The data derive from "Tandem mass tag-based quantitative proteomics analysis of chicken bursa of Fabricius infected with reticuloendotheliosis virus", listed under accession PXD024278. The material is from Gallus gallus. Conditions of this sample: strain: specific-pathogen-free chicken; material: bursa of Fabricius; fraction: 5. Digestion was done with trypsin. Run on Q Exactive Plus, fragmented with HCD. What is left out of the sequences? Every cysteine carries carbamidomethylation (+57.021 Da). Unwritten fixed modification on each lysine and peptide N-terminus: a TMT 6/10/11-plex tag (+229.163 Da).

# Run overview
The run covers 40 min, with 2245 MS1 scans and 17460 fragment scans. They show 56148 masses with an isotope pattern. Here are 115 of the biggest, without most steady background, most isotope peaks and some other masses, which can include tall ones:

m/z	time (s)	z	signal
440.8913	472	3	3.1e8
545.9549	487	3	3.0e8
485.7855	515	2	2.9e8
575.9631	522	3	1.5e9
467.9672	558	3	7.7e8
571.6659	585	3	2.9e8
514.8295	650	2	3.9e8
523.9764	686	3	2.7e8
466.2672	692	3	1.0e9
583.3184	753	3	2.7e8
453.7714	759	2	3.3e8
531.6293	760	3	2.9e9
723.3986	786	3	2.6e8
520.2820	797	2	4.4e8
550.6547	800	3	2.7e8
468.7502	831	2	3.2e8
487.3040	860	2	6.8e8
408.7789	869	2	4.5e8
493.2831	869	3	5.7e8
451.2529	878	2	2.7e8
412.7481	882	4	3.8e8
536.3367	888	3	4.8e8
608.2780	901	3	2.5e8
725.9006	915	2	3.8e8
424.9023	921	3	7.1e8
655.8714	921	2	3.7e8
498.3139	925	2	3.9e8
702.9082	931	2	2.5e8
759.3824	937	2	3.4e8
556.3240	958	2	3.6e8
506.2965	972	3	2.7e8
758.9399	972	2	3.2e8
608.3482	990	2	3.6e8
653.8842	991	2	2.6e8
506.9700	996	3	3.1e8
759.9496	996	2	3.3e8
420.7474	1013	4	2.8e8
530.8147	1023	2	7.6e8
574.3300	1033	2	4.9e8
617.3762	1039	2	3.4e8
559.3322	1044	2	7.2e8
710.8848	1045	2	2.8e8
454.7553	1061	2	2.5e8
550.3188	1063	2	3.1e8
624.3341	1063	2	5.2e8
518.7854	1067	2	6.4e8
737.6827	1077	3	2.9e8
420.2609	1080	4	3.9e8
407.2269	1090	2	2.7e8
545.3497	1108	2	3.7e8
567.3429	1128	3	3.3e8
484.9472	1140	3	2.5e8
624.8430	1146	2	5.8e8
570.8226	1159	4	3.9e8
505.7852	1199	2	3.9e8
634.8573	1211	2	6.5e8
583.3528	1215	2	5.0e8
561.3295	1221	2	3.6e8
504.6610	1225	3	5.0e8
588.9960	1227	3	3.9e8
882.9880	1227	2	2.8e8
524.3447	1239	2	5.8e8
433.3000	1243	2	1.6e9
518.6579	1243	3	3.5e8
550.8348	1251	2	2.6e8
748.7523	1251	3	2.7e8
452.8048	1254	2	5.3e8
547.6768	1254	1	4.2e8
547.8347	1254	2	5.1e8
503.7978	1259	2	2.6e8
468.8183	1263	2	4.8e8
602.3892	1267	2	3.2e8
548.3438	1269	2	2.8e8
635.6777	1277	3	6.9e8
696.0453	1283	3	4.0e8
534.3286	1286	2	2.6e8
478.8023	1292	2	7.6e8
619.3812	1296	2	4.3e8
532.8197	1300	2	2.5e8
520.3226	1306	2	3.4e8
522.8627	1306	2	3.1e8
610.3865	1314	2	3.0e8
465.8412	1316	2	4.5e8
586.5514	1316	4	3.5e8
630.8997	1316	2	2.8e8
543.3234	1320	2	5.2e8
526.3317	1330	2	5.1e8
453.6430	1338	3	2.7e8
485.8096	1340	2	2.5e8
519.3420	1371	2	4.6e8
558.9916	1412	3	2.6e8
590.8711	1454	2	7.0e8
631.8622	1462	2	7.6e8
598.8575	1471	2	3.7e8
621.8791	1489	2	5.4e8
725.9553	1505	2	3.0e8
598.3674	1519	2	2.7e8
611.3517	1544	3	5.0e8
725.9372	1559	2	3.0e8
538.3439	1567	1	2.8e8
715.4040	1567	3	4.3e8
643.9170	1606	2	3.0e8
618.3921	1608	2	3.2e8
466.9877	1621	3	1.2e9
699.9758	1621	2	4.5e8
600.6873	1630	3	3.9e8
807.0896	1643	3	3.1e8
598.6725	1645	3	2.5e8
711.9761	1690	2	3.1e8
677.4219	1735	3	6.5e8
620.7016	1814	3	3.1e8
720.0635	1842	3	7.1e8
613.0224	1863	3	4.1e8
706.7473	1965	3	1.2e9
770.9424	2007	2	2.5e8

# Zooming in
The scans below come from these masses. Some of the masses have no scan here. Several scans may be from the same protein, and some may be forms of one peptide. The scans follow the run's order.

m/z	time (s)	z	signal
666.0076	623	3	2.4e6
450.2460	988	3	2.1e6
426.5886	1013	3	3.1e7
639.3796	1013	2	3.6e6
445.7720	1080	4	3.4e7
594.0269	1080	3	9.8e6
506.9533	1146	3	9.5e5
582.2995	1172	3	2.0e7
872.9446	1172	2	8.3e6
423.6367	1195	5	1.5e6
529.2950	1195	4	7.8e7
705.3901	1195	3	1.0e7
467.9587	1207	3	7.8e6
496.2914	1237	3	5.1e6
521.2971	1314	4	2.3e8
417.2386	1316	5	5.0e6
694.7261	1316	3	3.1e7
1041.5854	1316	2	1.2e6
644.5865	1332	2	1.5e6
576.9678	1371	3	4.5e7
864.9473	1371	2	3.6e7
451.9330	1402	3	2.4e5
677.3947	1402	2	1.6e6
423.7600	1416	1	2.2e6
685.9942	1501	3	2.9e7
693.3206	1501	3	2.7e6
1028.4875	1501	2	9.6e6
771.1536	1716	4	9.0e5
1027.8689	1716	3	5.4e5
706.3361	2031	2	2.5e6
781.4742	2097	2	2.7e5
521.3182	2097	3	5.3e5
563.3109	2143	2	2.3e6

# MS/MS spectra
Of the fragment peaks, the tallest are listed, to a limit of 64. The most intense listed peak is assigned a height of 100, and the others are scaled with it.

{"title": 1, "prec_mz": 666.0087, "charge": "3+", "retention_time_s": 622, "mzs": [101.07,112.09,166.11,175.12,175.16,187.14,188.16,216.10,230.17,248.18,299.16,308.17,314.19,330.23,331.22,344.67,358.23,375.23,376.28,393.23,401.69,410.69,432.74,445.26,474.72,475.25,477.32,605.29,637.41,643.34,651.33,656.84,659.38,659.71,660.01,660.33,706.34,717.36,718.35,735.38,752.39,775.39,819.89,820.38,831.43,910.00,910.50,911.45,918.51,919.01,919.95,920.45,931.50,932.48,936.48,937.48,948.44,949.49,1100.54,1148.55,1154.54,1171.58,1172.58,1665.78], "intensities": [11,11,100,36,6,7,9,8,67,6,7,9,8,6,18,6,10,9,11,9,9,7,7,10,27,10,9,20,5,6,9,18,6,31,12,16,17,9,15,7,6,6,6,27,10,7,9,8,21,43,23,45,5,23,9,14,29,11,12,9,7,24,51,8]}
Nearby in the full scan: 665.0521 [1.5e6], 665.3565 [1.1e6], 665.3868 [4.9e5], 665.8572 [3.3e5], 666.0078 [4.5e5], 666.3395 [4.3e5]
Explained peaks: 175.12 [y1 +R]; 331.22 [y2 +R]; 166.11 [y2++]; 735.38 [y6]; 475.25 [y8++ +TI]; 819.89 [y14++]; 358.23 [b1 +Q]; 445.26 [b2 +S]; 605.29 [b3 +C]; 706.34 [b4 +T]; 820.38 [b5 +N]; 948.44 [b6 +Q]; 1148.55 [b8 +VT]; 1665.78 [b13]; 911.45 [b14++ +R]; 314.19 [y2-NH3]; 717.36 [y6-H2O]; 718.35 [y6-NH3]; 831.43 [y7-NH3]; 931.50 [y8-H2O]; 932.48 [y8-NH3]; 330.23 [a1]; 920.45 [a6]; 660.01 [prec-H2O+++]; 660.33 [prec-NH3+++]; 216.10 [internal TN]; 101.07 [imm Q]; 112.09 [imm R-NH3]; 230.17 [intact tag]
Best hit: QSCTNQVTISTTDRR (confidence 0.99)

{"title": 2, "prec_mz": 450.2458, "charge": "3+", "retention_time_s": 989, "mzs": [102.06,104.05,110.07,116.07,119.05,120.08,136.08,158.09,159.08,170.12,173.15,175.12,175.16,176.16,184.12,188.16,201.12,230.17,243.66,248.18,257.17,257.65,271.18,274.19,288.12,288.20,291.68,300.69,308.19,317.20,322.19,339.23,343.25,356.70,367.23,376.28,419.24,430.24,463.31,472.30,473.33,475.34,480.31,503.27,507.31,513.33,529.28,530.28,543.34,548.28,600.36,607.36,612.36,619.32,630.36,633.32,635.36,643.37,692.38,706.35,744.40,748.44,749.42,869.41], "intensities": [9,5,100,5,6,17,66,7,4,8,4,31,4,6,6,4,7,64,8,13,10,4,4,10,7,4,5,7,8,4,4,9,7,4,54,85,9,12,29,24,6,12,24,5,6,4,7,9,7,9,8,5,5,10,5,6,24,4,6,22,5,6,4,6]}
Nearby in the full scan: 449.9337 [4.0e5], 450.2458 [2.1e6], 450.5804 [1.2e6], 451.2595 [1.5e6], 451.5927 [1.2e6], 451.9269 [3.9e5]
Explained peaks: 175.12 [y1 +R]; 288.20 [y2 +L]; 419.24 [y3 +M]; 548.28 [y4 +E]; 619.32 [y5 +A]; 706.35 [y6 +S]; 869.41 [y7 +Y]; 367.23 [b1 +H]; 184.12 [b1++]; 480.31 [b2 +L]; 643.37 [b3 +Y]; 322.19 [b3++]; 158.09 [y1-NH3]; 271.18 [y2-NH3]; 530.28 [y4-H2O]; 356.70 [b4-H2O++]; 339.23 [a1]; 159.08 [internal SA]; 288.12 [internal SAE]; 102.06 [imm E]; 104.05 [imm M]; 110.07 [imm H]; 136.08 [imm Y]; 230.17 [intact tag]
Best hit: HLYSAEMLR (confidence 0.99)

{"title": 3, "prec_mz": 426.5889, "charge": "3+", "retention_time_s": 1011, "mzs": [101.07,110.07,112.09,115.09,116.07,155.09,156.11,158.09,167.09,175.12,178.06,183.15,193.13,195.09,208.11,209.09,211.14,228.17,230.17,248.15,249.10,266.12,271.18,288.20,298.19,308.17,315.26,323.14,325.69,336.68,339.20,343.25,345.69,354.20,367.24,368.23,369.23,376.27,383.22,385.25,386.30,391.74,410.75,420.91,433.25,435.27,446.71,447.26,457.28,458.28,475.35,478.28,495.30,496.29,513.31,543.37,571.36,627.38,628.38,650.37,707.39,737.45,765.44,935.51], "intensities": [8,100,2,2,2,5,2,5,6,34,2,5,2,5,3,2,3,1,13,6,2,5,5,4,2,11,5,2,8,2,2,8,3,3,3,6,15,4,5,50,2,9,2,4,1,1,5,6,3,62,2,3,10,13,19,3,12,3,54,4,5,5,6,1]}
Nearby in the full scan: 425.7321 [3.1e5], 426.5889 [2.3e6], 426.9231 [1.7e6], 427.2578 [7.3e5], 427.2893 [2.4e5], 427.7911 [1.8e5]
Explained peaks: 175.12 [y1 +R]; 288.20 [y2 +L]; 385.25 [y3 +P]; 193.13 [y3++]; 513.31 [y4 +Q]; 650.37 [y5 +H]; 325.69 [y5++]; 707.39 [y6 +G]; 354.20 [y6++]; 410.75 [y7++ +I]; 935.51 [y8 +D]; 343.25 [b1 +I]; 458.28 [b2 +D]; 571.36 [b3 +I]; 628.38 [b4 +G]; 765.44 [b5 +H]; 383.22 [b5++]; 447.26 [b6++ +Q]; 158.09 [y1-NH3]; 271.18 [y2-NH3]; 367.24 [y3-H2O]; 368.23 [y3-NH3]; 495.30 [y4-H2O]; 496.29 [y4-NH3]; 345.69 [y6-NH3++]; 315.26 [a1]; 543.37 [a3]; 737.45 [a5]; 420.91 [prec-NH3+++]; 167.09 [internal GH-CO]; 183.15 [internal PL-CO]; 195.09 [internal GH]; 211.14 [internal PL]; 266.12 [internal HQ]; 308.17 [internal IGH]; 323.14 [internal GHQ]; 339.20 [internal QPL]; 101.07 [imm Q]; 110.07 [imm H]; 112.09 [imm R-NH3]; 230.17 [intact tag]
Best hit: IDIGHQPLR (confidence 0.99)

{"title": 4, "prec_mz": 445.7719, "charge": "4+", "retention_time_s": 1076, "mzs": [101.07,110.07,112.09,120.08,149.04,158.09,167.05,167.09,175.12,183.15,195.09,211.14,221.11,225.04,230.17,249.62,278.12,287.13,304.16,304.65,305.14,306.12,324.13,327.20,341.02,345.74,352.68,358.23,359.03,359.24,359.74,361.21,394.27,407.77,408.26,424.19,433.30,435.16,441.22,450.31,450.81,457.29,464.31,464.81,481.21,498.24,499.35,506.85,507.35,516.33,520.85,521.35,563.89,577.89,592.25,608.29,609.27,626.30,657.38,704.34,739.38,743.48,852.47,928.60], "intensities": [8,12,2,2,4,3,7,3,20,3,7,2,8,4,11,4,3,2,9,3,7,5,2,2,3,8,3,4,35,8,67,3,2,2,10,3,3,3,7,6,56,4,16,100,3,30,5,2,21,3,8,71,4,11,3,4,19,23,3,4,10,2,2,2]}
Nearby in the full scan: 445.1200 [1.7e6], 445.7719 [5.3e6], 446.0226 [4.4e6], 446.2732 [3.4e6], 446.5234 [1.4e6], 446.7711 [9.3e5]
Explained peaks: 175.12 [y1 +R]; 304.16 [y2 +E]; 441.22 [y3 +H]; 221.11 [y3++]; 498.24 [y4 +G]; 249.62 [y4++]; 626.30 [y5 +Q]; 739.38 [y6 +L]; 852.47 [y7 +L]; 361.21 [b1 +M]; 359.74 [b2++ +K]; 408.26 [b3++ +P]; 928.60 [b4 +I]; 464.81 [b4++]; 521.35 [b5++ +L]; 577.89 [b6++ +L]; 158.09 [y1-NH3]; 287.13 [y2-NH3]; 424.19 [y3-NH3]; 481.21 [y4-NH3]; 608.29 [y5-H2O]; 609.27 [y5-NH3]; 304.65 [y5-H2O++]; 305.14 [y5-NH3++]; 167.09 [internal GH-CO]; 183.15 [internal PI-CO]; 195.09 [internal GH]; 211.14 [internal PI]; 306.12 [internal GHE-H2O]; 324.13 [internal GHE]; 101.07 [imm Q]; 110.07 [imm H]; 112.09 [imm R-NH3]; 230.17 [intact tag]
Best hit: MKPILLQGHER (confidence 0.99)

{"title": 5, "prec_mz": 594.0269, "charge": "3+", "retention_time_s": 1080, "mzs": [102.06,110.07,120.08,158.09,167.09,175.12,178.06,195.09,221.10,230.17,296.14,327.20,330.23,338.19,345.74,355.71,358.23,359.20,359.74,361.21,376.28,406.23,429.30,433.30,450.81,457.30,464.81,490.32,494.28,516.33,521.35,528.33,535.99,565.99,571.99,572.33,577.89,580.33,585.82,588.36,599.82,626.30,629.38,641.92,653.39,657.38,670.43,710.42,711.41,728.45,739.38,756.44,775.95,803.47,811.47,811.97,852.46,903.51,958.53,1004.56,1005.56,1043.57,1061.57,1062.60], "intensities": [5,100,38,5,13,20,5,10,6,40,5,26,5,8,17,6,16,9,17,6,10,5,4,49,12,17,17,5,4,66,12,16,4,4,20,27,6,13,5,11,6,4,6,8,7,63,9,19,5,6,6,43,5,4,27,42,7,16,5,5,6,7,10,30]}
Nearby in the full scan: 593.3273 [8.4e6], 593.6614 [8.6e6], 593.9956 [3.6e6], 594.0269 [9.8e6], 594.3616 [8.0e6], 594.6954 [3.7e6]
Same neutral mass as scan 4, in a different charge state and at about the same time. Shared peaks include that scan's b2++, b4++, b5++, b6++, y1, y5, y6 and y7.
Explained peaks: 175.12 [y1 +R]; 626.30 [y5]; 739.38 [y6 +L]; 852.46 [y7 +L]; 1062.60 [y9 +PI]; 361.21 [b1 +M]; 359.74 [b2++ +K]; 464.81 [b4++ +PI]; 521.35 [b5++ +L]; 577.89 [b6++ +L]; 641.92 [b7++ +Q]; 670.43 [b8++ +G]; 803.47 [b10++ +HE]; 158.09 [y1-NH3]; 588.36 [prec-NH3+++]; 102.06 [imm E]; 110.07 [imm H]; 230.17 [intact tag]
Best hit: MKPILLQGHER (confidence 0.99)

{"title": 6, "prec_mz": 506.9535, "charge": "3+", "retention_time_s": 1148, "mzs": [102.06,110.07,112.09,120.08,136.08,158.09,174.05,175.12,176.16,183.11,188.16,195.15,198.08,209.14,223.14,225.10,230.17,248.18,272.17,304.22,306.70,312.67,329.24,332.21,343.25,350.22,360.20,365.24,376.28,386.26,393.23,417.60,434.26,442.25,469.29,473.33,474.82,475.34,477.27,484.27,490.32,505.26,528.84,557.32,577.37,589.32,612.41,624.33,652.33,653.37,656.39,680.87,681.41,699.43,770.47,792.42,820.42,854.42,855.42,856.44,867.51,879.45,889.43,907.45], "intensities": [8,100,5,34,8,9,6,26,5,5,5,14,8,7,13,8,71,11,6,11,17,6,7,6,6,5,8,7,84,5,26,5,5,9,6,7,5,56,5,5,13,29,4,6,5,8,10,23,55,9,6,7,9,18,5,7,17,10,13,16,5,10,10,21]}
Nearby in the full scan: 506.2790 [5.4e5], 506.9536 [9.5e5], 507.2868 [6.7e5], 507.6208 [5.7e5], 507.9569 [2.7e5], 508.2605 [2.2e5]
Explained peaks: 376.28 [y1 +K]; 475.34 [y2 +V]; 612.41 [y3 +H]; 306.70 [y3++]; 699.43 [y4 +S]; 350.22 [y4++]; 770.47 [y5 +A]; 867.51 [y6 +P]; 434.26 [y6++]; 505.26 [b2 +GW(diox)]; 652.33 [b3 +F]; 820.42 [b5 +PA]; 907.45 [b6 +S]; 681.41 [y4-H2O]; 889.43 [b6-H2O]; 477.27 [a2]; 624.33 [a3]; 792.42 [a5]; 879.45 [a6]; 225.10 [internal SH]; 110.07 [imm H]; 120.08 [imm F]; 230.17 [intact tag]
Best hit: GW(diox)FPASHVK (confidence 0.90)

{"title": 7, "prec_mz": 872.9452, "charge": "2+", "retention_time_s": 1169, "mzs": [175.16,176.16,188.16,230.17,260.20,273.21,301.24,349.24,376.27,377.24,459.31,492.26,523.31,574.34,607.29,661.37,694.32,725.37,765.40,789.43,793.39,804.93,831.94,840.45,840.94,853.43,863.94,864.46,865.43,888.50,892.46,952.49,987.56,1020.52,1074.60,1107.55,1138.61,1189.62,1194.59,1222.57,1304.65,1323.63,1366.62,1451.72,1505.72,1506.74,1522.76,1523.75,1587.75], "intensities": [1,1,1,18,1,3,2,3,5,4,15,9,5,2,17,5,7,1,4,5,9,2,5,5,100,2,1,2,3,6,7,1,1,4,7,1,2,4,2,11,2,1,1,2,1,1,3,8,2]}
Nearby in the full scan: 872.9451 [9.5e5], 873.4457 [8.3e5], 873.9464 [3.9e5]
Explained peaks: 376.27 [y1 +K]; 523.31 [y2 +M(ox)]; 725.37 [y4 +SD]; 853.43 [y5 +Q]; 952.49 [y6 +V]; 377.24 [b1 +F]; 492.26 [b2 +D]; 607.29 [b3 +D]; 694.32 [b4 +S]; 793.39 [b5 +V]; 892.46 [b6 +V]; 1020.52 [b7 +Q]; 1107.55 [b8 +S]; 1222.57 [b9 +D]; 459.31 [y2-CH4SO]; 574.34 [y3-CH4SO]; 661.37 [y4-CH4SO]; 789.43 [y5-CH4SO]; 888.50 [y6-CH4SO]; 1074.60 [y8-CH4SO]; 1189.62 [y9-CH4SO]; 1304.65 [y10-CH4SO]; 349.24 [a1]; 765.40 [a5]; 864.46 [a6]; 1194.59 [a9]; 840.94 [prec-CH4SO++]; 863.94 [prec-H2O++]; 230.17 [intact tag]
Best hit: FDDSVVQSDM(ox)K (confidence 0.99)

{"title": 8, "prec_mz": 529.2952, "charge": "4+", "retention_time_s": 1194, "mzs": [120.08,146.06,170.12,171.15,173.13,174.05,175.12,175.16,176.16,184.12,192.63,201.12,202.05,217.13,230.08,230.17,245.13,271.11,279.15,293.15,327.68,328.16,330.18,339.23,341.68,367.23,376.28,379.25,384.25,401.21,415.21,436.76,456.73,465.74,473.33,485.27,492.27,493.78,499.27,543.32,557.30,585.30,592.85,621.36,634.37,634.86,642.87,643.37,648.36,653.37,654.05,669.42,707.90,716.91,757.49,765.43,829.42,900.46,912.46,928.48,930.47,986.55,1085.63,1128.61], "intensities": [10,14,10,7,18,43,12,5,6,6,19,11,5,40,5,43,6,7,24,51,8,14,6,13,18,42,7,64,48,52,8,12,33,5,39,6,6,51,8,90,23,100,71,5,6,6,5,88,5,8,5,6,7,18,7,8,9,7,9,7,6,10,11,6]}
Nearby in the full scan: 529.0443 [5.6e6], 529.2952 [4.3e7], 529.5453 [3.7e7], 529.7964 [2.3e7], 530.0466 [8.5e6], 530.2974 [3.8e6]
Explained peaks: 376.28 [y1 +K]; 473.33 [y2 +P]; 757.49 [y5 +AGR]; 379.25 [y5++]; 436.76 [y6++ +D]; 986.55 [y7 +N]; 493.78 [y7++]; 1085.63 [y8 +V]; 543.32 [y8++]; 592.85 [y9++ +V]; 643.37 [y10++ +T]; 716.91 [y11++ +F]; 765.43 [y12++ +P]; 367.23 [b1 +H]; 184.12 [b1++]; 585.30 [b2 +W(diox)]; 293.15 [b2++]; 341.68 [b3++ +P]; 829.42 [b4 +F]; 415.21 [b4++]; 930.47 [b5 +T]; 465.74 [b5++]; 1128.61 [b7 +VV]; 669.42 [y4-NH3]; 485.27 [y7-NH3++]; 634.37 [y10-H2O++]; 634.86 [y10-NH3++]; 707.90 [y11-H2O++]; 912.46 [b5-H2O]; 456.73 [b5-H2O++]; 339.23 [a1]; 557.30 [a2]; 173.13 [internal TV-CO]; 201.12 [internal TV]; 217.13 [internal PF-CO]; 230.08 [internal ND]; 245.13 [internal PF]; 120.08 [imm F]; 230.17 [intact tag]
Best hit: HW(diox)PFTVVNDAGRPK (confidence 0.90)

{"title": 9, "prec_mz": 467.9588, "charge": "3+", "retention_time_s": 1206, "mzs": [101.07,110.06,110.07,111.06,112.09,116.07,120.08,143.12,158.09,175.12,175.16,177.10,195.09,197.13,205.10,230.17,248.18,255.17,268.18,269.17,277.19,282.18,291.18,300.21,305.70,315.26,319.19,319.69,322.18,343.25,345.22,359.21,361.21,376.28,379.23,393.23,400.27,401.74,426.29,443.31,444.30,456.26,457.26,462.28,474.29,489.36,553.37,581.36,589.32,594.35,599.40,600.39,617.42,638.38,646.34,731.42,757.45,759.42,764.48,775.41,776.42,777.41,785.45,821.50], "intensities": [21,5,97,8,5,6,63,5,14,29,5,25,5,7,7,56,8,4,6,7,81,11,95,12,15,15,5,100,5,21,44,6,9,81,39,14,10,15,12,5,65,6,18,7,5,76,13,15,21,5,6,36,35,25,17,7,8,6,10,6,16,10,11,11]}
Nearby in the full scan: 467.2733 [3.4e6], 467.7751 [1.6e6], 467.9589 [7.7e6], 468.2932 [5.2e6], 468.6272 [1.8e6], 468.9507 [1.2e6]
Explained peaks: 376.28 [y1 +K]; 489.36 [y2 +L]; 617.42 [y3 +Q]; 764.48 [y4 +F]; 821.50 [y5 +G]; 343.25 [b1 +I]; 444.30 [b2 +T]; 581.36 [b3 +H]; 291.18 [b3++]; 638.38 [b4 +G]; 319.69 [b4++]; 785.45 [b5 +F]; 393.23 [b5++]; 457.26 [b6++ +Q]; 600.39 [y3-NH3]; 426.29 [b2-H2O]; 282.18 [b3-H2O++]; 315.26 [a1]; 553.37 [a3]; 757.45 [a5]; 462.28 [prec-NH3+++]; 177.10 [internal GF-CO]; 195.09 [internal HG]; 205.10 [internal GF]; 101.07 [imm Q]; 110.07 [imm H]; 120.08 [imm F]; 230.17 [intact tag]
Best hit: ITHGFQLK (confidence 0.99)

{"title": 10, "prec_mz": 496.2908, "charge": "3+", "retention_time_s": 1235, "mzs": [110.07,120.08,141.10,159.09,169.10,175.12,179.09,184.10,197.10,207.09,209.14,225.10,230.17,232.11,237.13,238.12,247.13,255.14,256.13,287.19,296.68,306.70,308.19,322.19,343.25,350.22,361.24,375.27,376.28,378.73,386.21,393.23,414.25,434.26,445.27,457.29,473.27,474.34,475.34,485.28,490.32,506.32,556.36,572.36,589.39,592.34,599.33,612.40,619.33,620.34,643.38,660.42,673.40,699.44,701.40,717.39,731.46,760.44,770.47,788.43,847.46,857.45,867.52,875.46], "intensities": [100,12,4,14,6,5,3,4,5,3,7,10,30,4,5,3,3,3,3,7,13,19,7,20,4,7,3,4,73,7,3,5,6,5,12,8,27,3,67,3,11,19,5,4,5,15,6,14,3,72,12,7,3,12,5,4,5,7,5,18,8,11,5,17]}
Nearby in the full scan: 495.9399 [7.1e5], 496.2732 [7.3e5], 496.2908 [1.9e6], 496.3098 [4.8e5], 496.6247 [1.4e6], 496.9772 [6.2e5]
Against scan 6, the neutral mass is about 31.99 Da lighter. Recurring here: scan 6's y2, y3, y3++, y4, y4++, y5, y6 and y6++. Shifted by that mass: scan 6's b2 to 473.27, b3 to 620.34, b5 to 788.43, b6 to 875.46.
Explained peaks: 376.28 [y1 +K]; 475.34 [y2 +V]; 612.40 [y3 +H]; 306.70 [y3++]; 699.44 [y4 +S]; 350.22 [y4++]; 770.47 [y5 +A]; 867.52 [y6 +P]; 434.26 [y6++]; 287.19 [b1 +G]; 473.27 [b2 +W]; 620.34 [b3 +F]; 717.39 [b4 +P]; 788.43 [b5 +A]; 875.46 [b6 +S]; 857.45 [b6-H2O]; 445.27 [a2]; 592.34 [a3]; 760.44 [a5]; 847.46 [a6]; 141.10 [internal PA-CO]; 169.10 [internal PA]; 197.10 [internal SH-CO]; 207.09 [internal SH-H2O]; 209.14 [internal HV-CO]; 225.10 [internal SH]; 237.13 [internal HV]; 238.12 [internal PAS-H2O]; 256.13 [internal PAS]; 110.07 [imm H]; 120.08 [imm F]; 159.09 [imm W]; 230.17 [intact tag]
Best hit: GWFPASHVK (confidence 0.99)
Likely interfering peptide: ITQEWNVNPR (3+), giving 175.12 [y1]; 386.21 [y3]; 485.28 [y4]; 572.36 [b3]; 599.33 [y5]; 701.40 [b4]

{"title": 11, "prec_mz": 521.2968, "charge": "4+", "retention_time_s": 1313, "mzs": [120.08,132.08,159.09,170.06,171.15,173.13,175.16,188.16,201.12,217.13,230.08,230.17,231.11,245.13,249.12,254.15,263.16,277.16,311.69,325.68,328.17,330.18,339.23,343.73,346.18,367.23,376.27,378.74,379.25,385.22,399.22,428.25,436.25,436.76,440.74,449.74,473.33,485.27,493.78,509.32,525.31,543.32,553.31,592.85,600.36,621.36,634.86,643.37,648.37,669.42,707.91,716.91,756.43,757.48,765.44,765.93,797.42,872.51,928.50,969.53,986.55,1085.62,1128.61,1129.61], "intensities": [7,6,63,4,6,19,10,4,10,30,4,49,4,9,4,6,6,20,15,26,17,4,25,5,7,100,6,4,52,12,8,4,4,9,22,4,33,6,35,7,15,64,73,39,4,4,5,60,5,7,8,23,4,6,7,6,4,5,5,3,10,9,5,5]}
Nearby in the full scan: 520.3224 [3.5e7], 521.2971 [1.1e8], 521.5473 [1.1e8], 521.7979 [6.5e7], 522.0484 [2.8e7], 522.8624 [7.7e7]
Compared with scan 8, the neutral mass is about 31.99 Da lighter. The peaks in common include scan 8's y7, y7++, y8, y8++, y9++, y10++, y11++ and y12++. Moved by the same mass, divided by the ion's charge: scan 8's b2 to 553.31, b2++ to 277.16, b3++ to 325.68, b4 to 797.42, b4++ to 399.22.
Explained peaks: 376.27 [y1 +K]; 473.33 [y2 +P]; 343.73 [y4++ +GR]; 757.48 [y5 +A]; 379.25 [y5++]; 872.51 [y6 +D]; 436.76 [y6++]; 986.55 [y7 +N]; 493.78 [y7++]; 1085.62 [y8 +V]; 543.32 [y8++]; 592.85 [y9++ +V]; 643.37 [y10++ +T]; 716.91 [y11++ +F]; 765.44 [y12++ +P]; 367.23 [b1 +H]; 553.31 [b2 +W]; 277.16 [b2++]; 325.68 [b3++ +P]; 797.42 [b4 +F]; 399.22 [b4++]; 449.74 [b5++ +T]; 669.42 [y4-NH3]; 428.25 [y6-NH3++]; 969.53 [y7-NH3]; 485.27 [y7-NH3++]; 634.86 [y10-NH3++]; 707.91 [y11-H2O++]; 756.43 [y12-H2O++]; 440.74 [b5-H2O++]; 339.23 [a1]; 525.31 [a2]; 173.13 [internal TV-CO]; 201.12 [internal TV]; 217.13 [internal PF-CO]; 230.08 [internal ND]; 231.11 [internal FT-H2O]; 245.13 [internal PF]; 249.12 [internal FT]; 328.17 [internal PFT-H2O]; 346.18 [internal PFT]; 120.08 [imm F]; 159.09 [imm W]; 230.17 [intact tag]
Best hit: HWPFTVVNDAGRPK (confidence 0.99)

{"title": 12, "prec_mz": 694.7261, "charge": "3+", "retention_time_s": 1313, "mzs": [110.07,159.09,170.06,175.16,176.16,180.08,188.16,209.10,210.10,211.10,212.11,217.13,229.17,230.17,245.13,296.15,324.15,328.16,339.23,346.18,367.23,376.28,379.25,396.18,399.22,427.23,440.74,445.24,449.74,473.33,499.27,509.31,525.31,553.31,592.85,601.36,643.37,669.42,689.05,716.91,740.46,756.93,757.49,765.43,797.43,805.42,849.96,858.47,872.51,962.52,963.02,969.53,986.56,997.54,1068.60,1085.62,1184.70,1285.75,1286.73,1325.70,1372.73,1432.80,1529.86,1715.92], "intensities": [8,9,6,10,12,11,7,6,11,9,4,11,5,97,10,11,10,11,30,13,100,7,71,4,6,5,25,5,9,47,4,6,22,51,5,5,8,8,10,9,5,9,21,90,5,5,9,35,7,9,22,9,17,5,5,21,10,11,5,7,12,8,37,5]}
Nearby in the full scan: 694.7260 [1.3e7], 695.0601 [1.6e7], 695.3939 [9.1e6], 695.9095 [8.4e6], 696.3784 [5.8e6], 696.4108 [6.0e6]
The same neutral mass as scan 11, in a different charge state and at about the same time. Recurring here: scan 11's y5++, y6, y7, y8, y9++, y10++, y11++ and y12++.
Explained peaks: 376.28 [y1 +K]; 473.33 [y2 +P]; 757.49 [y5 +AGR]; 379.25 [y5++]; 872.51 [y6 +D]; 986.56 [y7 +N]; 1085.62 [y8 +V]; 1184.70 [y9 +V]; 592.85 [y9++]; 1285.75 [y10 +T]; 643.37 [y10++]; 1432.80 [y11 +F]; 716.91 [y11++]; 1529.86 [y12 +P]; 765.43 [y12++]; 1715.92 [y13 +W]; 858.47 [y13++]; 367.23 [b1 +H]; 553.31 [b2 +W]; 797.43 [b4 +PF]; 399.22 [b4++]; 449.74 [b5++ +T]; 997.54 [b6 +V]; 499.27 [b6++]; 1325.70 [b9 +VND]; 805.42 [b12++ +AGR]; 669.42 [y4-NH3]; 740.46 [y5-NH3]; 969.53 [y7-NH3]; 1068.60 [y8-NH3]; 756.93 [y12-NH3++]; 849.96 [y13-NH3++]; 440.74 [b5-H2O++]; 339.23 [a1]; 525.31 [a2]; 689.05 [prec-NH3+++]; 217.13 [internal PF-CO]; 245.13 [internal PF]; 328.16 [internal PFT-H2O]; 346.18 [internal PFT]; 445.24 [internal PFTV]; 110.07 [imm H]; 159.09 [imm W]; 230.17 [intact tag]
Best hit: HWPFTVVNDAGRPK (confidence 0.99)

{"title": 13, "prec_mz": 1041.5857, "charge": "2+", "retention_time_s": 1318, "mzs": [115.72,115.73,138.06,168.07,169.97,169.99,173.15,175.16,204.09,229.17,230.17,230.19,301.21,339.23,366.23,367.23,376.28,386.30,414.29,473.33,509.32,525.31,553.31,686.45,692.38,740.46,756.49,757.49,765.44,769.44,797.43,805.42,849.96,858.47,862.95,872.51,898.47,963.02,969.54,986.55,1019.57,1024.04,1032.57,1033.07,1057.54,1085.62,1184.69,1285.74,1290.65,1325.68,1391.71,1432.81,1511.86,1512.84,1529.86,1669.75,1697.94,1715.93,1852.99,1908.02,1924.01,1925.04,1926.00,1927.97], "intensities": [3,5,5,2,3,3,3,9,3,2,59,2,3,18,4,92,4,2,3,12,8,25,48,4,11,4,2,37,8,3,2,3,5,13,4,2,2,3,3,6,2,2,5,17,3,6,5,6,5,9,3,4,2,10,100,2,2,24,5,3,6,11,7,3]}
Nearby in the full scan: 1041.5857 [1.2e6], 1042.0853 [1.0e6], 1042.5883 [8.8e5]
The same neutral mass as scan 12, at another charge and at about the same time. Shared peaks include scan 12's y8, y9, y10, y11, y12, y12++, y13 and y13++.
Explained peaks: 376.28 [y1 +K]; 473.33 [y2 +P]; 686.45 [y4 +GR]; 757.49 [y5 +A]; 872.51 [y6 +D]; 986.55 [y7 +N]; 1085.62 [y8 +V]; 1184.69 [y9 +V]; 1285.74 [y10 +T]; 1432.81 [y11 +F]; 1529.86 [y12 +P]; 765.44 [y12++]; 1715.93 [y13 +W]; 858.47 [y13++]; 367.23 [b1 +H]; 553.31 [b2 +W]; 797.43 [b4 +PF]; 898.47 [b5 +T]; 1325.68 [b9]; 805.42 [b12++ +AGR]; 740.46 [y5-NH3]; 969.54 [y7-NH3]; 1511.86 [y12-H2O]; 1512.84 [y12-NH3]; 1697.94 [y13-H2O]; 849.96 [y13-NH3++]; 339.23 [a1]; 525.31 [a2]; 769.44 [a4]; 1032.57 [prec-H2O++]; 1033.07 [prec-NH3++]; 230.17 [intact tag]
Best hit: HWPFTVVNDAGRPK (confidence 0.99)

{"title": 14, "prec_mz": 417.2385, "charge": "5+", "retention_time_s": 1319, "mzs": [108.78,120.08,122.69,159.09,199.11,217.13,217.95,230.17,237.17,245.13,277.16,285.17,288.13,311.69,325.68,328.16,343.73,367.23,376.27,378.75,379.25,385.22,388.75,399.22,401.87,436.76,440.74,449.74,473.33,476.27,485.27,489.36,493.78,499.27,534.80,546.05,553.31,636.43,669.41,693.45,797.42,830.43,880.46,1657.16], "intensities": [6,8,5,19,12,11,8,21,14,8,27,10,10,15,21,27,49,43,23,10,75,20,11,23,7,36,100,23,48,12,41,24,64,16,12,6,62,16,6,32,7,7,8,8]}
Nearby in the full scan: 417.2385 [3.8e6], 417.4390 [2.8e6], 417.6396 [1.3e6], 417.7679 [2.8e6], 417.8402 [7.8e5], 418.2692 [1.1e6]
The same neutral mass as scan 12, in a different charge state and at about the same time. Shared peaks include scan 12's b2, b4, b4++, b5++, b6++, y1, y2 and y5++.
Explained peaks: 376.27 [y1 +K]; 473.33 [y2 +P]; 237.17 [y2++]; 343.73 [y4++ +GR]; 379.25 [y5++ +A]; 436.76 [y6++ +D]; 493.78 [y7++ +N]; 367.23 [b1 +H]; 553.31 [b2 +W]; 277.16 [b2++]; 325.68 [b3++ +P]; 797.42 [b4 +F]; 399.22 [b4++]; 449.74 [b5++ +T]; 499.27 [b6++ +V]; 669.41 [y4-NH3]; 485.27 [y7-NH3++]; 534.80 [y8-NH3++]; 880.46 [b5-H2O]; 440.74 [b5-H2O++]; 217.13 [internal PF-CO]; 245.13 [internal PF]; 285.17 [internal AGR]; 120.08 [imm F]; 159.09 [imm W]; 230.17 [intact tag]
Best hit: HWPFTVVNDAGRPK (confidence 0.99)

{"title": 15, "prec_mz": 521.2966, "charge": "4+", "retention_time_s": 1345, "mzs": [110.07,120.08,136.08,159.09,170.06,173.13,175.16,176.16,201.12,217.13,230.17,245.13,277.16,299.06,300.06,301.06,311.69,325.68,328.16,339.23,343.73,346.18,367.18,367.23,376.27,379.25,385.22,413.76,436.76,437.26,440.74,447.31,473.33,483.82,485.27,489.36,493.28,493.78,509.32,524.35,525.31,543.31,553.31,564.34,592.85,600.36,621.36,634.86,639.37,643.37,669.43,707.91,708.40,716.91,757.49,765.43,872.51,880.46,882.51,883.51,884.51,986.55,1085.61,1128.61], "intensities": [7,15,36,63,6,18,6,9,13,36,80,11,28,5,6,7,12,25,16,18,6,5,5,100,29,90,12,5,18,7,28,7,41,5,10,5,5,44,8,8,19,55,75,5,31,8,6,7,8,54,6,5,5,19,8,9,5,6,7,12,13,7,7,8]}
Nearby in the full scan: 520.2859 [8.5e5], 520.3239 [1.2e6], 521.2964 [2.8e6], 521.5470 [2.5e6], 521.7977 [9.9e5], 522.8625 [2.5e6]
Same neutral mass as scan 13, at another charge and at about the same time. Recurring here: that scan's b2, y1, y2, y5, y6, y7, y8 and y12++.
Explained peaks: 376.27 [y1 +K]; 473.33 [y2 +P]; 343.73 [y4++ +GR]; 757.49 [y5 +A]; 379.25 [y5++]; 872.51 [y6 +D]; 436.76 [y6++]; 986.55 [y7 +N]; 493.78 [y7++]; 1085.61 [y8 +V]; 543.31 [y8++]; 592.85 [y9++ +V]; 643.37 [y10++ +T]; 716.91 [y11++ +F]; 765.43 [y12++ +P]; 367.23 [b1 +H]; 553.31 [b2 +W]; 277.16 [b2++]; 325.68 [b3++ +P]; 669.43 [y4-NH3]; 485.27 [y7-NH3++]; 634.86 [y10-NH3++]; 707.91 [y11-H2O++]; 708.40 [y11-NH3++]; 880.46 [b5-H2O]; 440.74 [b5-H2O++]; 339.23 [a1]; 525.31 [a2]; 173.13 [internal TV-CO]; 201.12 [internal TV]; 217.13 [internal PF-CO]; 245.13 [internal PF]; 328.16 [internal PFT-H2O]; 346.18 [internal PFT]; 110.07 [imm H]; 120.08 [imm F]; 159.09 [imm W]; 230.17 [intact tag]
Best hit: HWPFTVVNDAGRPK (confidence 0.99)

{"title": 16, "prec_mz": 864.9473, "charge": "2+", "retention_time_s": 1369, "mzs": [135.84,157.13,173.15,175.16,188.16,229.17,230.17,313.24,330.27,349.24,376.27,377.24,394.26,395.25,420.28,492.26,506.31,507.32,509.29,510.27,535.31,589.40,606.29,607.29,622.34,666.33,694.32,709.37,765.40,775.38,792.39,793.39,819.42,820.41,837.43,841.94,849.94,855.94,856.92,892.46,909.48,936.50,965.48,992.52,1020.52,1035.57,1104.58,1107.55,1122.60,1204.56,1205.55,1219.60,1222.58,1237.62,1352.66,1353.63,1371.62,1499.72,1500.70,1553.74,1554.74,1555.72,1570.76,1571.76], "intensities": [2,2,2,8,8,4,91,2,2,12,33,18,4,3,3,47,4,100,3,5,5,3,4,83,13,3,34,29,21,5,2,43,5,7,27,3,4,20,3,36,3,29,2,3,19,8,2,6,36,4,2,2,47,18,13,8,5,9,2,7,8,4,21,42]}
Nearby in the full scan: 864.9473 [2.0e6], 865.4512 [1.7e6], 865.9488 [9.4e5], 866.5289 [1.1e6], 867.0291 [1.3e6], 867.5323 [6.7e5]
Relative to scan 7, this peptide measures about 16.00 Da lighter. Recurring here: that scan's b3, b4, b5, b6, b7, b8, b9 and y1. Shifted by that mass: scan 7's y2 to 507.32, y4 to 709.37, y5 to 837.43, y6 to 936.50.
Explained peaks: 376.27 [y1 +K]; 507.32 [y2 +M]; 622.34 [y3 +D]; 709.37 [y4 +S]; 837.43 [y5 +Q]; 936.50 [y6 +V]; 1035.57 [y7 +V]; 1122.60 [y8 +S]; 1237.62 [y9 +D]; 1352.66 [y10 +D]; 377.24 [b1 +F]; 492.26 [b2 +D]; 607.29 [b3 +D]; 694.32 [b4 +S]; 793.39 [b5 +V]; 892.46 [b6 +V]; 1020.52 [b7 +Q]; 1107.55 [b8 +S]; 1222.58 [b9 +D]; 1353.63 [b10 +M]; 819.42 [y5-H2O]; 820.41 [y5-NH3]; 775.38 [b5-H2O]; 1204.56 [b9-H2O]; 1205.55 [b9-NH3]; 349.24 [a1]; 666.33 [a4]; 765.40 [a5]; 992.52 [a7]; 855.94 [prec-H2O++]; 230.17 [intact tag]
Best hit: FDDSVVQSDMK (confidence 0.99)

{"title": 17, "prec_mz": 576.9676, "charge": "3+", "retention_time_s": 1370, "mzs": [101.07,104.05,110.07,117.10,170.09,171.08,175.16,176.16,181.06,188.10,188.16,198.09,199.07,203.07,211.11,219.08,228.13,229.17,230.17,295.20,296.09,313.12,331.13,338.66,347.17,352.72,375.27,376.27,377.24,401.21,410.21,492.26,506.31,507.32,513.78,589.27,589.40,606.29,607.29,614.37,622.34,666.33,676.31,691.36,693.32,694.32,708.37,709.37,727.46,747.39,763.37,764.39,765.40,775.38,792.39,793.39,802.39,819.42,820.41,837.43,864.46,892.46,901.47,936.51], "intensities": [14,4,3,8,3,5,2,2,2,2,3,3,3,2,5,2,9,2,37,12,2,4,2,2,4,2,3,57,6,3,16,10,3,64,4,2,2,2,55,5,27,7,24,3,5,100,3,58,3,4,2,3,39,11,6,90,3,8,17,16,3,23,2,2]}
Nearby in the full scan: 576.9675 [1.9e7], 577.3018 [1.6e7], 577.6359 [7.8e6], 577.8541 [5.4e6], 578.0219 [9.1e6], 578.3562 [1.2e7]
Same neutral mass as scan 16, at another charge and at about the same time. The peaks in common include that scan's b4, b5, b6, y1, y2, y3, y4 and y5.
Explained peaks: 376.27 [y1 +K]; 507.32 [y2 +M]; 622.34 [y3 +D]; 709.37 [y4 +S]; 837.43 [y5 +Q]; 377.24 [b1 +F]; 492.26 [b2 +D]; 607.29 [b3 +D]; 694.32 [b4 +S]; 793.39 [b5 +V]; 892.46 [b6 +V]; 691.36 [y4-H2O]; 819.42 [y5-H2O]; 820.41 [y5-NH3]; 410.21 [y5-H2O++]; 676.31 [b4-H2O]; 775.38 [b5-H2O]; 666.33 [a4]; 765.40 [a5]; 864.46 [a6]; 203.07 [internal DS]; 228.13 [internal VQ]; 313.12 [internal QSD-H2O]; 331.13 [internal QSD]; 101.07 [imm Q]; 104.05 [imm M]; 230.17 [intact tag]
Best hit: FDDSVVQSDMK (confidence 0.99)

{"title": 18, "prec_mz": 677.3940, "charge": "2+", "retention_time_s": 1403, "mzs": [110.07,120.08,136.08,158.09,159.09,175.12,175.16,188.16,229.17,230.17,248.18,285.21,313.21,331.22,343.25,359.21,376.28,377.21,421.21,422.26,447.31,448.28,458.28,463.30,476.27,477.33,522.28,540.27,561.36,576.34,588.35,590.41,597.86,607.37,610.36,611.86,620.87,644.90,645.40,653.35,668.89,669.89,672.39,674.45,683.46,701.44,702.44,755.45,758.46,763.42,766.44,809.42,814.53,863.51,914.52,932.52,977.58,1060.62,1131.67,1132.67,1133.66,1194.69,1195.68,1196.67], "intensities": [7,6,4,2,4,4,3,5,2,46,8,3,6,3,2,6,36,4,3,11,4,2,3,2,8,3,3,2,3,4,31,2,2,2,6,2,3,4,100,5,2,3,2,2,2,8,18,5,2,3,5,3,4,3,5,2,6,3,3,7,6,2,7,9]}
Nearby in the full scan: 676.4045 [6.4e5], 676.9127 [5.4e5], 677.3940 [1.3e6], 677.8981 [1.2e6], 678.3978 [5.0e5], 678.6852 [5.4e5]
Explained peaks: 376.28 [y1 +K]; 588.35 [y3 +PD]; 701.44 [y4 +L]; 814.53 [y5 +L]; 977.58 [y6 +Y]; 377.21 [b1 +M(ox)]; 540.27 [b2 +Y]; 653.35 [b3 +L]; 766.44 [b4 +L]; 476.27 [b2-CH4SO]; 702.44 [b4-CH4SO]; 914.52 [b6-CH4SO]; 645.40 [prec-CH4SO++]; 136.08 [imm Y]; 230.17 [intact tag]
Best hit: M(ox)YLLPDK (confidence 0.99)

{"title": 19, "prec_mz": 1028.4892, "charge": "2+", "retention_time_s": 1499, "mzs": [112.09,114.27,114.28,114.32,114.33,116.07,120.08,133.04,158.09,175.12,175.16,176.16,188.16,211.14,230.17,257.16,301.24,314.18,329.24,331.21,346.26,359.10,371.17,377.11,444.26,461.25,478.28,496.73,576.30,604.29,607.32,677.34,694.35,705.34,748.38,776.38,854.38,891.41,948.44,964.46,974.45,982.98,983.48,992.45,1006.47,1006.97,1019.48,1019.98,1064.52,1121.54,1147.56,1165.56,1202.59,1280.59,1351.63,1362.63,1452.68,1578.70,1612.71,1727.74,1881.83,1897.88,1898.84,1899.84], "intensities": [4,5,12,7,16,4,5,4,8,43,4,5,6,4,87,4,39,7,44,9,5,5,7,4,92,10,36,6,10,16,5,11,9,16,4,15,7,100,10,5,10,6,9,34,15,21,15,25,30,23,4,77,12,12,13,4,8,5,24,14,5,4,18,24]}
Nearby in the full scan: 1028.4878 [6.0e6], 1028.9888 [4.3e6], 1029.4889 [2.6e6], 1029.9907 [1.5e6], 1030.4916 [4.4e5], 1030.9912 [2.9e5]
Explained peaks: 175.12 [y1 +R]; 331.21 [y3 +GV]; 478.28 [y4 +F]; 607.32 [y5 +E]; 694.35 [y6 +S]; 854.38 [y7 +C]; 1064.52 [y9 +PL]; 1165.56 [y10 +T]; 1280.59 [y11 +D]; 1351.63 [y12 +A]; 1452.68 [y13 +T]; 1612.71 [y14 +C]; 1727.74 [y15 +D]; 329.24 [b1 +V]; 444.26 [b2 +D]; 604.29 [b3 +C]; 705.34 [b4 +T]; 776.38 [b5 +A]; 891.41 [b6 +D]; 992.45 [b7 +T]; 1202.59 [b9 +PL]; 1362.63 [b10 +C]; 1578.70 [b12 +SE]; 158.09 [y1-NH3]; 257.16 [y2-NH3]; 314.18 [y3-NH3]; 461.25 [y4-NH3]; 1147.56 [y10-H2O]; 974.45 [b7-H2O]; 301.24 [a1]; 576.30 [a3]; 677.34 [a4]; 748.38 [a5]; 964.46 [a7]; 1019.48 [prec-H2O++]; 1019.98 [prec-NH3++]; 211.14 [internal PL]; 359.10 [internal DCT-H2O]; 371.17 [internal PLC]; 377.11 [internal DCT]; 112.09 [imm R-NH3]; 120.08 [imm F]; 133.04 [imm C(cam)]; 230.17 [intact tag]
Best hit: VDCTADTPLCSEFGVR (confidence 0.99)

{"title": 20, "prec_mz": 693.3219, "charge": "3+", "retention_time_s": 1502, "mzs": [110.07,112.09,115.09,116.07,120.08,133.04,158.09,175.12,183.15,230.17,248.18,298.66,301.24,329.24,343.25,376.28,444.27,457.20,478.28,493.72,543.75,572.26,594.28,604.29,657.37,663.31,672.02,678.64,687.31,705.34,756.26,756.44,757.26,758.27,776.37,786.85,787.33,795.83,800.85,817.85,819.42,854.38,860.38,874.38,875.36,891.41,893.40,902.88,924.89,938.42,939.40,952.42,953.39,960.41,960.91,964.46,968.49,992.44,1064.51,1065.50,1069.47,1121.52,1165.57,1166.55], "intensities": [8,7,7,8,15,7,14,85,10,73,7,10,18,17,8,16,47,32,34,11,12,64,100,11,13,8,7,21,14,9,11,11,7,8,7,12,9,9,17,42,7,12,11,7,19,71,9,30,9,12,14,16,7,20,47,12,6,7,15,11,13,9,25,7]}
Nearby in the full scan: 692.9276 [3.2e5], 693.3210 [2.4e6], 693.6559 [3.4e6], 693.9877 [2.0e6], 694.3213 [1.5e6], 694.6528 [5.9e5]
Explained peaks: no assignments
Best hit: no reliable match

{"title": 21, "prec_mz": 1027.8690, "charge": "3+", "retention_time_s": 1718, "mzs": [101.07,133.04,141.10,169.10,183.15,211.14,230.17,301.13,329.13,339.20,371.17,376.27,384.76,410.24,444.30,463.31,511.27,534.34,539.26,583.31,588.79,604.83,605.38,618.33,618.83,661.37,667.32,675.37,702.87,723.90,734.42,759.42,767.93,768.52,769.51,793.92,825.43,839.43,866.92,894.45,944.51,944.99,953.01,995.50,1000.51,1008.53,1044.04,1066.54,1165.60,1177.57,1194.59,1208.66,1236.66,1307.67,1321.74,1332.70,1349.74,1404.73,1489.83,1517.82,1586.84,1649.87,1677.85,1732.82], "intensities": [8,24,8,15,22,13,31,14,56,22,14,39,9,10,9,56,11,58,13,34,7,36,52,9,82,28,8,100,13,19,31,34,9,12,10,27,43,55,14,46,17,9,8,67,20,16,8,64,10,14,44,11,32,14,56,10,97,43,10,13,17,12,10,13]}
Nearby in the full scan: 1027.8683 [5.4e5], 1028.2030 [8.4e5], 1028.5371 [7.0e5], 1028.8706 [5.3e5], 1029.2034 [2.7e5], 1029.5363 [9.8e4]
Explained peaks: 376.27 [y1 +K]; 463.31 [y2 +S]; 534.34 [y3 +A]; 605.38 [y4 +A]; 734.42 [y5 +E]; 894.45 [y6 +C]; 995.50 [y7 +T]; 1066.54 [y8 +A]; 1194.59 [y9 +Q]; 1307.67 [y10 +I]; 1404.73 [y11 +P]; 702.87 [y11++]; 866.92 [y14++ +PAC]; 583.31 [b7++]; 1236.66 [b8 +A]; 618.83 [b8++]; 1349.74 [b9 +L]; 675.37 [b9++]; 723.90 [b10++ +P]; 1517.82 [b11 +A]; 759.42 [b11++]; 1677.85 [b12 +C]; 839.43 [b12++]; 944.51 [b14++ +PI]; 1008.53 [b15++ +Q]; 1044.04 [b16++ +A]; 1177.57 [y9-NH3]; 588.79 [y9-H2O++]; 1208.66 [a8]; 1321.74 [a9]; 1489.83 [a11]; 141.10 [internal PA-CO]; 169.10 [internal PA]; 183.15 [internal LP-CO]; 211.14 [internal LP]; 329.13 [internal PAC]; 339.20 [internal PIQ]; 371.17 [internal CPI]; 410.24 [internal PIQA]; 539.26 [internal PACPI]; 667.32 [internal PACPIQ]; 101.07 [imm Q]; 133.04 [imm C(cam)]; 230.17 [intact tag]
Best hit: LFREEFNALPACPIQATCEAASK (confidence 0.99)

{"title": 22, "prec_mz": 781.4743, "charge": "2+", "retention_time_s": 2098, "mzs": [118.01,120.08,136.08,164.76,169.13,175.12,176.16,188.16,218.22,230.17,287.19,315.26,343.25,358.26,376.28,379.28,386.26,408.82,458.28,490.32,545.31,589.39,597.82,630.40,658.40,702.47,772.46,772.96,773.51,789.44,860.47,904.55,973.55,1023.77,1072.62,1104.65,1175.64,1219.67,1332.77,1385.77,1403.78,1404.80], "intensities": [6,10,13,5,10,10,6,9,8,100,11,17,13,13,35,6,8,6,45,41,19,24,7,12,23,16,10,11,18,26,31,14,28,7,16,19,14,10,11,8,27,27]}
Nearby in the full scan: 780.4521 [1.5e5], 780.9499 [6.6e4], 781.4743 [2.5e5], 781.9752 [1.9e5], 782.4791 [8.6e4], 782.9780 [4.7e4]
Explained peaks: 376.28 [y1 +K]; 490.32 [y2 +N]; 589.39 [y3 +V]; 702.47 [y4 +L]; 773.51 [y5 +A]; 904.55 [y6 +M]; 1104.65 [y8 +SL]; 1219.67 [y9 +N(deam)]; 343.25 [b1 +L]; 458.28 [b2 +N(deam)]; 545.31 [b3 +S]; 658.40 [b4 +L]; 789.44 [b5 +M]; 860.47 [b6 +A]; 973.55 [b7 +L]; 1072.62 [b8 +V]; 358.26 [y1-H2O]; 315.26 [a1]; 630.40 [a4]; 772.46 [prec-H2O++]; 772.96 [prec-NH3++]; 230.17 [intact tag]
Best hit: LN(deam)SLMALVNK (confidence 0.99)

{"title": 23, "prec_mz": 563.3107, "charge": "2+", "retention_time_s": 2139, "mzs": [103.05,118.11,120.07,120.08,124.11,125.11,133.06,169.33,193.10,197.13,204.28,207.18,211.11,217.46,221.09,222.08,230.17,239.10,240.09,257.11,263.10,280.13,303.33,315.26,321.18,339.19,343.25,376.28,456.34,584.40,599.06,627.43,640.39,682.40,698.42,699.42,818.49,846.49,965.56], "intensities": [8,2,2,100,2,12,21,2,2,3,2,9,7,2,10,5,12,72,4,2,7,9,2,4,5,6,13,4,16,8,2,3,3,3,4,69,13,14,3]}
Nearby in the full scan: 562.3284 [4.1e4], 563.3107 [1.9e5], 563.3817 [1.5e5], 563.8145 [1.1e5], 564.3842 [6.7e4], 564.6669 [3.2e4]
Explained peaks: 133.06 [y1 +N]; 280.13 [y2 +F]; 343.25 [b1 +L]; 456.34 [b2 +L]; 584.40 [b3 +Q]; 699.42 [b4 +D]; 846.49 [b5 +F]; 263.10 [y2-NH3]; 682.40 [b4-NH3]; 315.26 [a1]; 120.08 [imm F]; 230.17 [intact tag]
Best hit: LLQDFFN (confidence 0.99)

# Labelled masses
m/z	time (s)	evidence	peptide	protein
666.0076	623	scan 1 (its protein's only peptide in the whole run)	QSCTNQVTISTTDRR	CHEK1 (rests on one peptide)
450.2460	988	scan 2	HLYSAEMLR	Thioredoxin domain-containing protein 5 (Q5ZIM7)
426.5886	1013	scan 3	IDIGHQPLR	ESYT2
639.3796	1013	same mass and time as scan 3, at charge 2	IDIGHQPLR	ESYT2
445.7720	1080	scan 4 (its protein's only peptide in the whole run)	MKPILLQGHER	EIF3I (rests on one peptide)
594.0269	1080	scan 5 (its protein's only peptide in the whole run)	MKPILLQGHER	EIF3I (rests on one peptide)
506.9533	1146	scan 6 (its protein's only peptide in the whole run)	GW(diox)FPASHVK	ITSN2 (rests on one peptide)
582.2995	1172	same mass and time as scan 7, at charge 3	FDDSVVQSDM(ox)K	HSPA8
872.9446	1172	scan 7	FDDSVVQSDM(ox)K	HSPA8
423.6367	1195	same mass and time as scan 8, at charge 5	HW(diox)PFTVVNDAGRPK	HSPA8
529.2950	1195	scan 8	HW(diox)PFTVVNDAGRPK	HSPA8
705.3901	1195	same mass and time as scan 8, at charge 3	HW(diox)PFTVVNDAGRPK	HSPA8
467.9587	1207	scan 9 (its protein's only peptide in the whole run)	ITHGFQLK	CNOT6L (rests on one peptide)
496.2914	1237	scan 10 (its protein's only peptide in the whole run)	GWFPASHVK	ITSN2 (rests on one peptide)
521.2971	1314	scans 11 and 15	HWPFTVVNDAGRPK	HSPA8
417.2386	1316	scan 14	HWPFTVVNDAGRPK	HSPA8
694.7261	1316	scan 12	HWPFTVVNDAGRPK	HSPA8
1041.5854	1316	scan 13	HWPFTVVNDAGRPK	HSPA8
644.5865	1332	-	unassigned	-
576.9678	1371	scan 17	FDDSVVQSDMK	HSPA8
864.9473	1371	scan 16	FDDSVVQSDMK	HSPA8
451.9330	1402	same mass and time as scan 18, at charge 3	M(ox)YLLPDK	ESYT2
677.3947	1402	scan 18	M(ox)YLLPDK	ESYT2
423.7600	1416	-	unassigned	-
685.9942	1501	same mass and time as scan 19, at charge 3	VDCTADTPLCSEFGVR	Thioredoxin domain-containing protein 5 (Q5ZIM7)
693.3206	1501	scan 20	unassigned	-
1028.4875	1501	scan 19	VDCTADTPLCSEFGVR	Thioredoxin domain-containing protein 5 (Q5ZIM7)
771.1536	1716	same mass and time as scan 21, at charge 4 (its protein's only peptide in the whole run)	LFREEFNALPACPIQATCEAASK	PTPRA (rests on one peptide)
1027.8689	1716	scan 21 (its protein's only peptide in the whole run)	LFREEFNALPACPIQATCEAASK	PTPRA (rests on one peptide)
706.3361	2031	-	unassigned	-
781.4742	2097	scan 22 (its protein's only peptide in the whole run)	LN(deam)SLMALVNK	PSMD12 (rests on one peptide)
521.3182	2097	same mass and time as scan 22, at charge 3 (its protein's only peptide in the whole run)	LN(deam)SLMALVNK	PSMD12 (rests on one peptide)
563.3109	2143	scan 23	LLQDFFN	HSPA8 (or a close relative)

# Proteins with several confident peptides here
- Scans 2 and 19: 2 peptides of Thioredoxin domain-containing protein 5 (RCJMB04_24o2, Q5ZIM7). These scans cover residues 46-54 and 101-116 of its 414 residues.
- Scans 3 and 18: 2 peptides of Extended synaptotagmin 2 (ESYT2, A0A1D5P2W2). These scans cover residues 172-180 and 785-791 of its 879 residues.
- Scans 7, 8, 11, 12, 13, 14, 15, 16, 17 and 23: 3 peptides of Heat shock cognate 71 kDa protein (HSPA8, O73885). These scans cover residues 78-102 and 349-355 of its 646 residues. 1 of the peptides could also come from a close relative.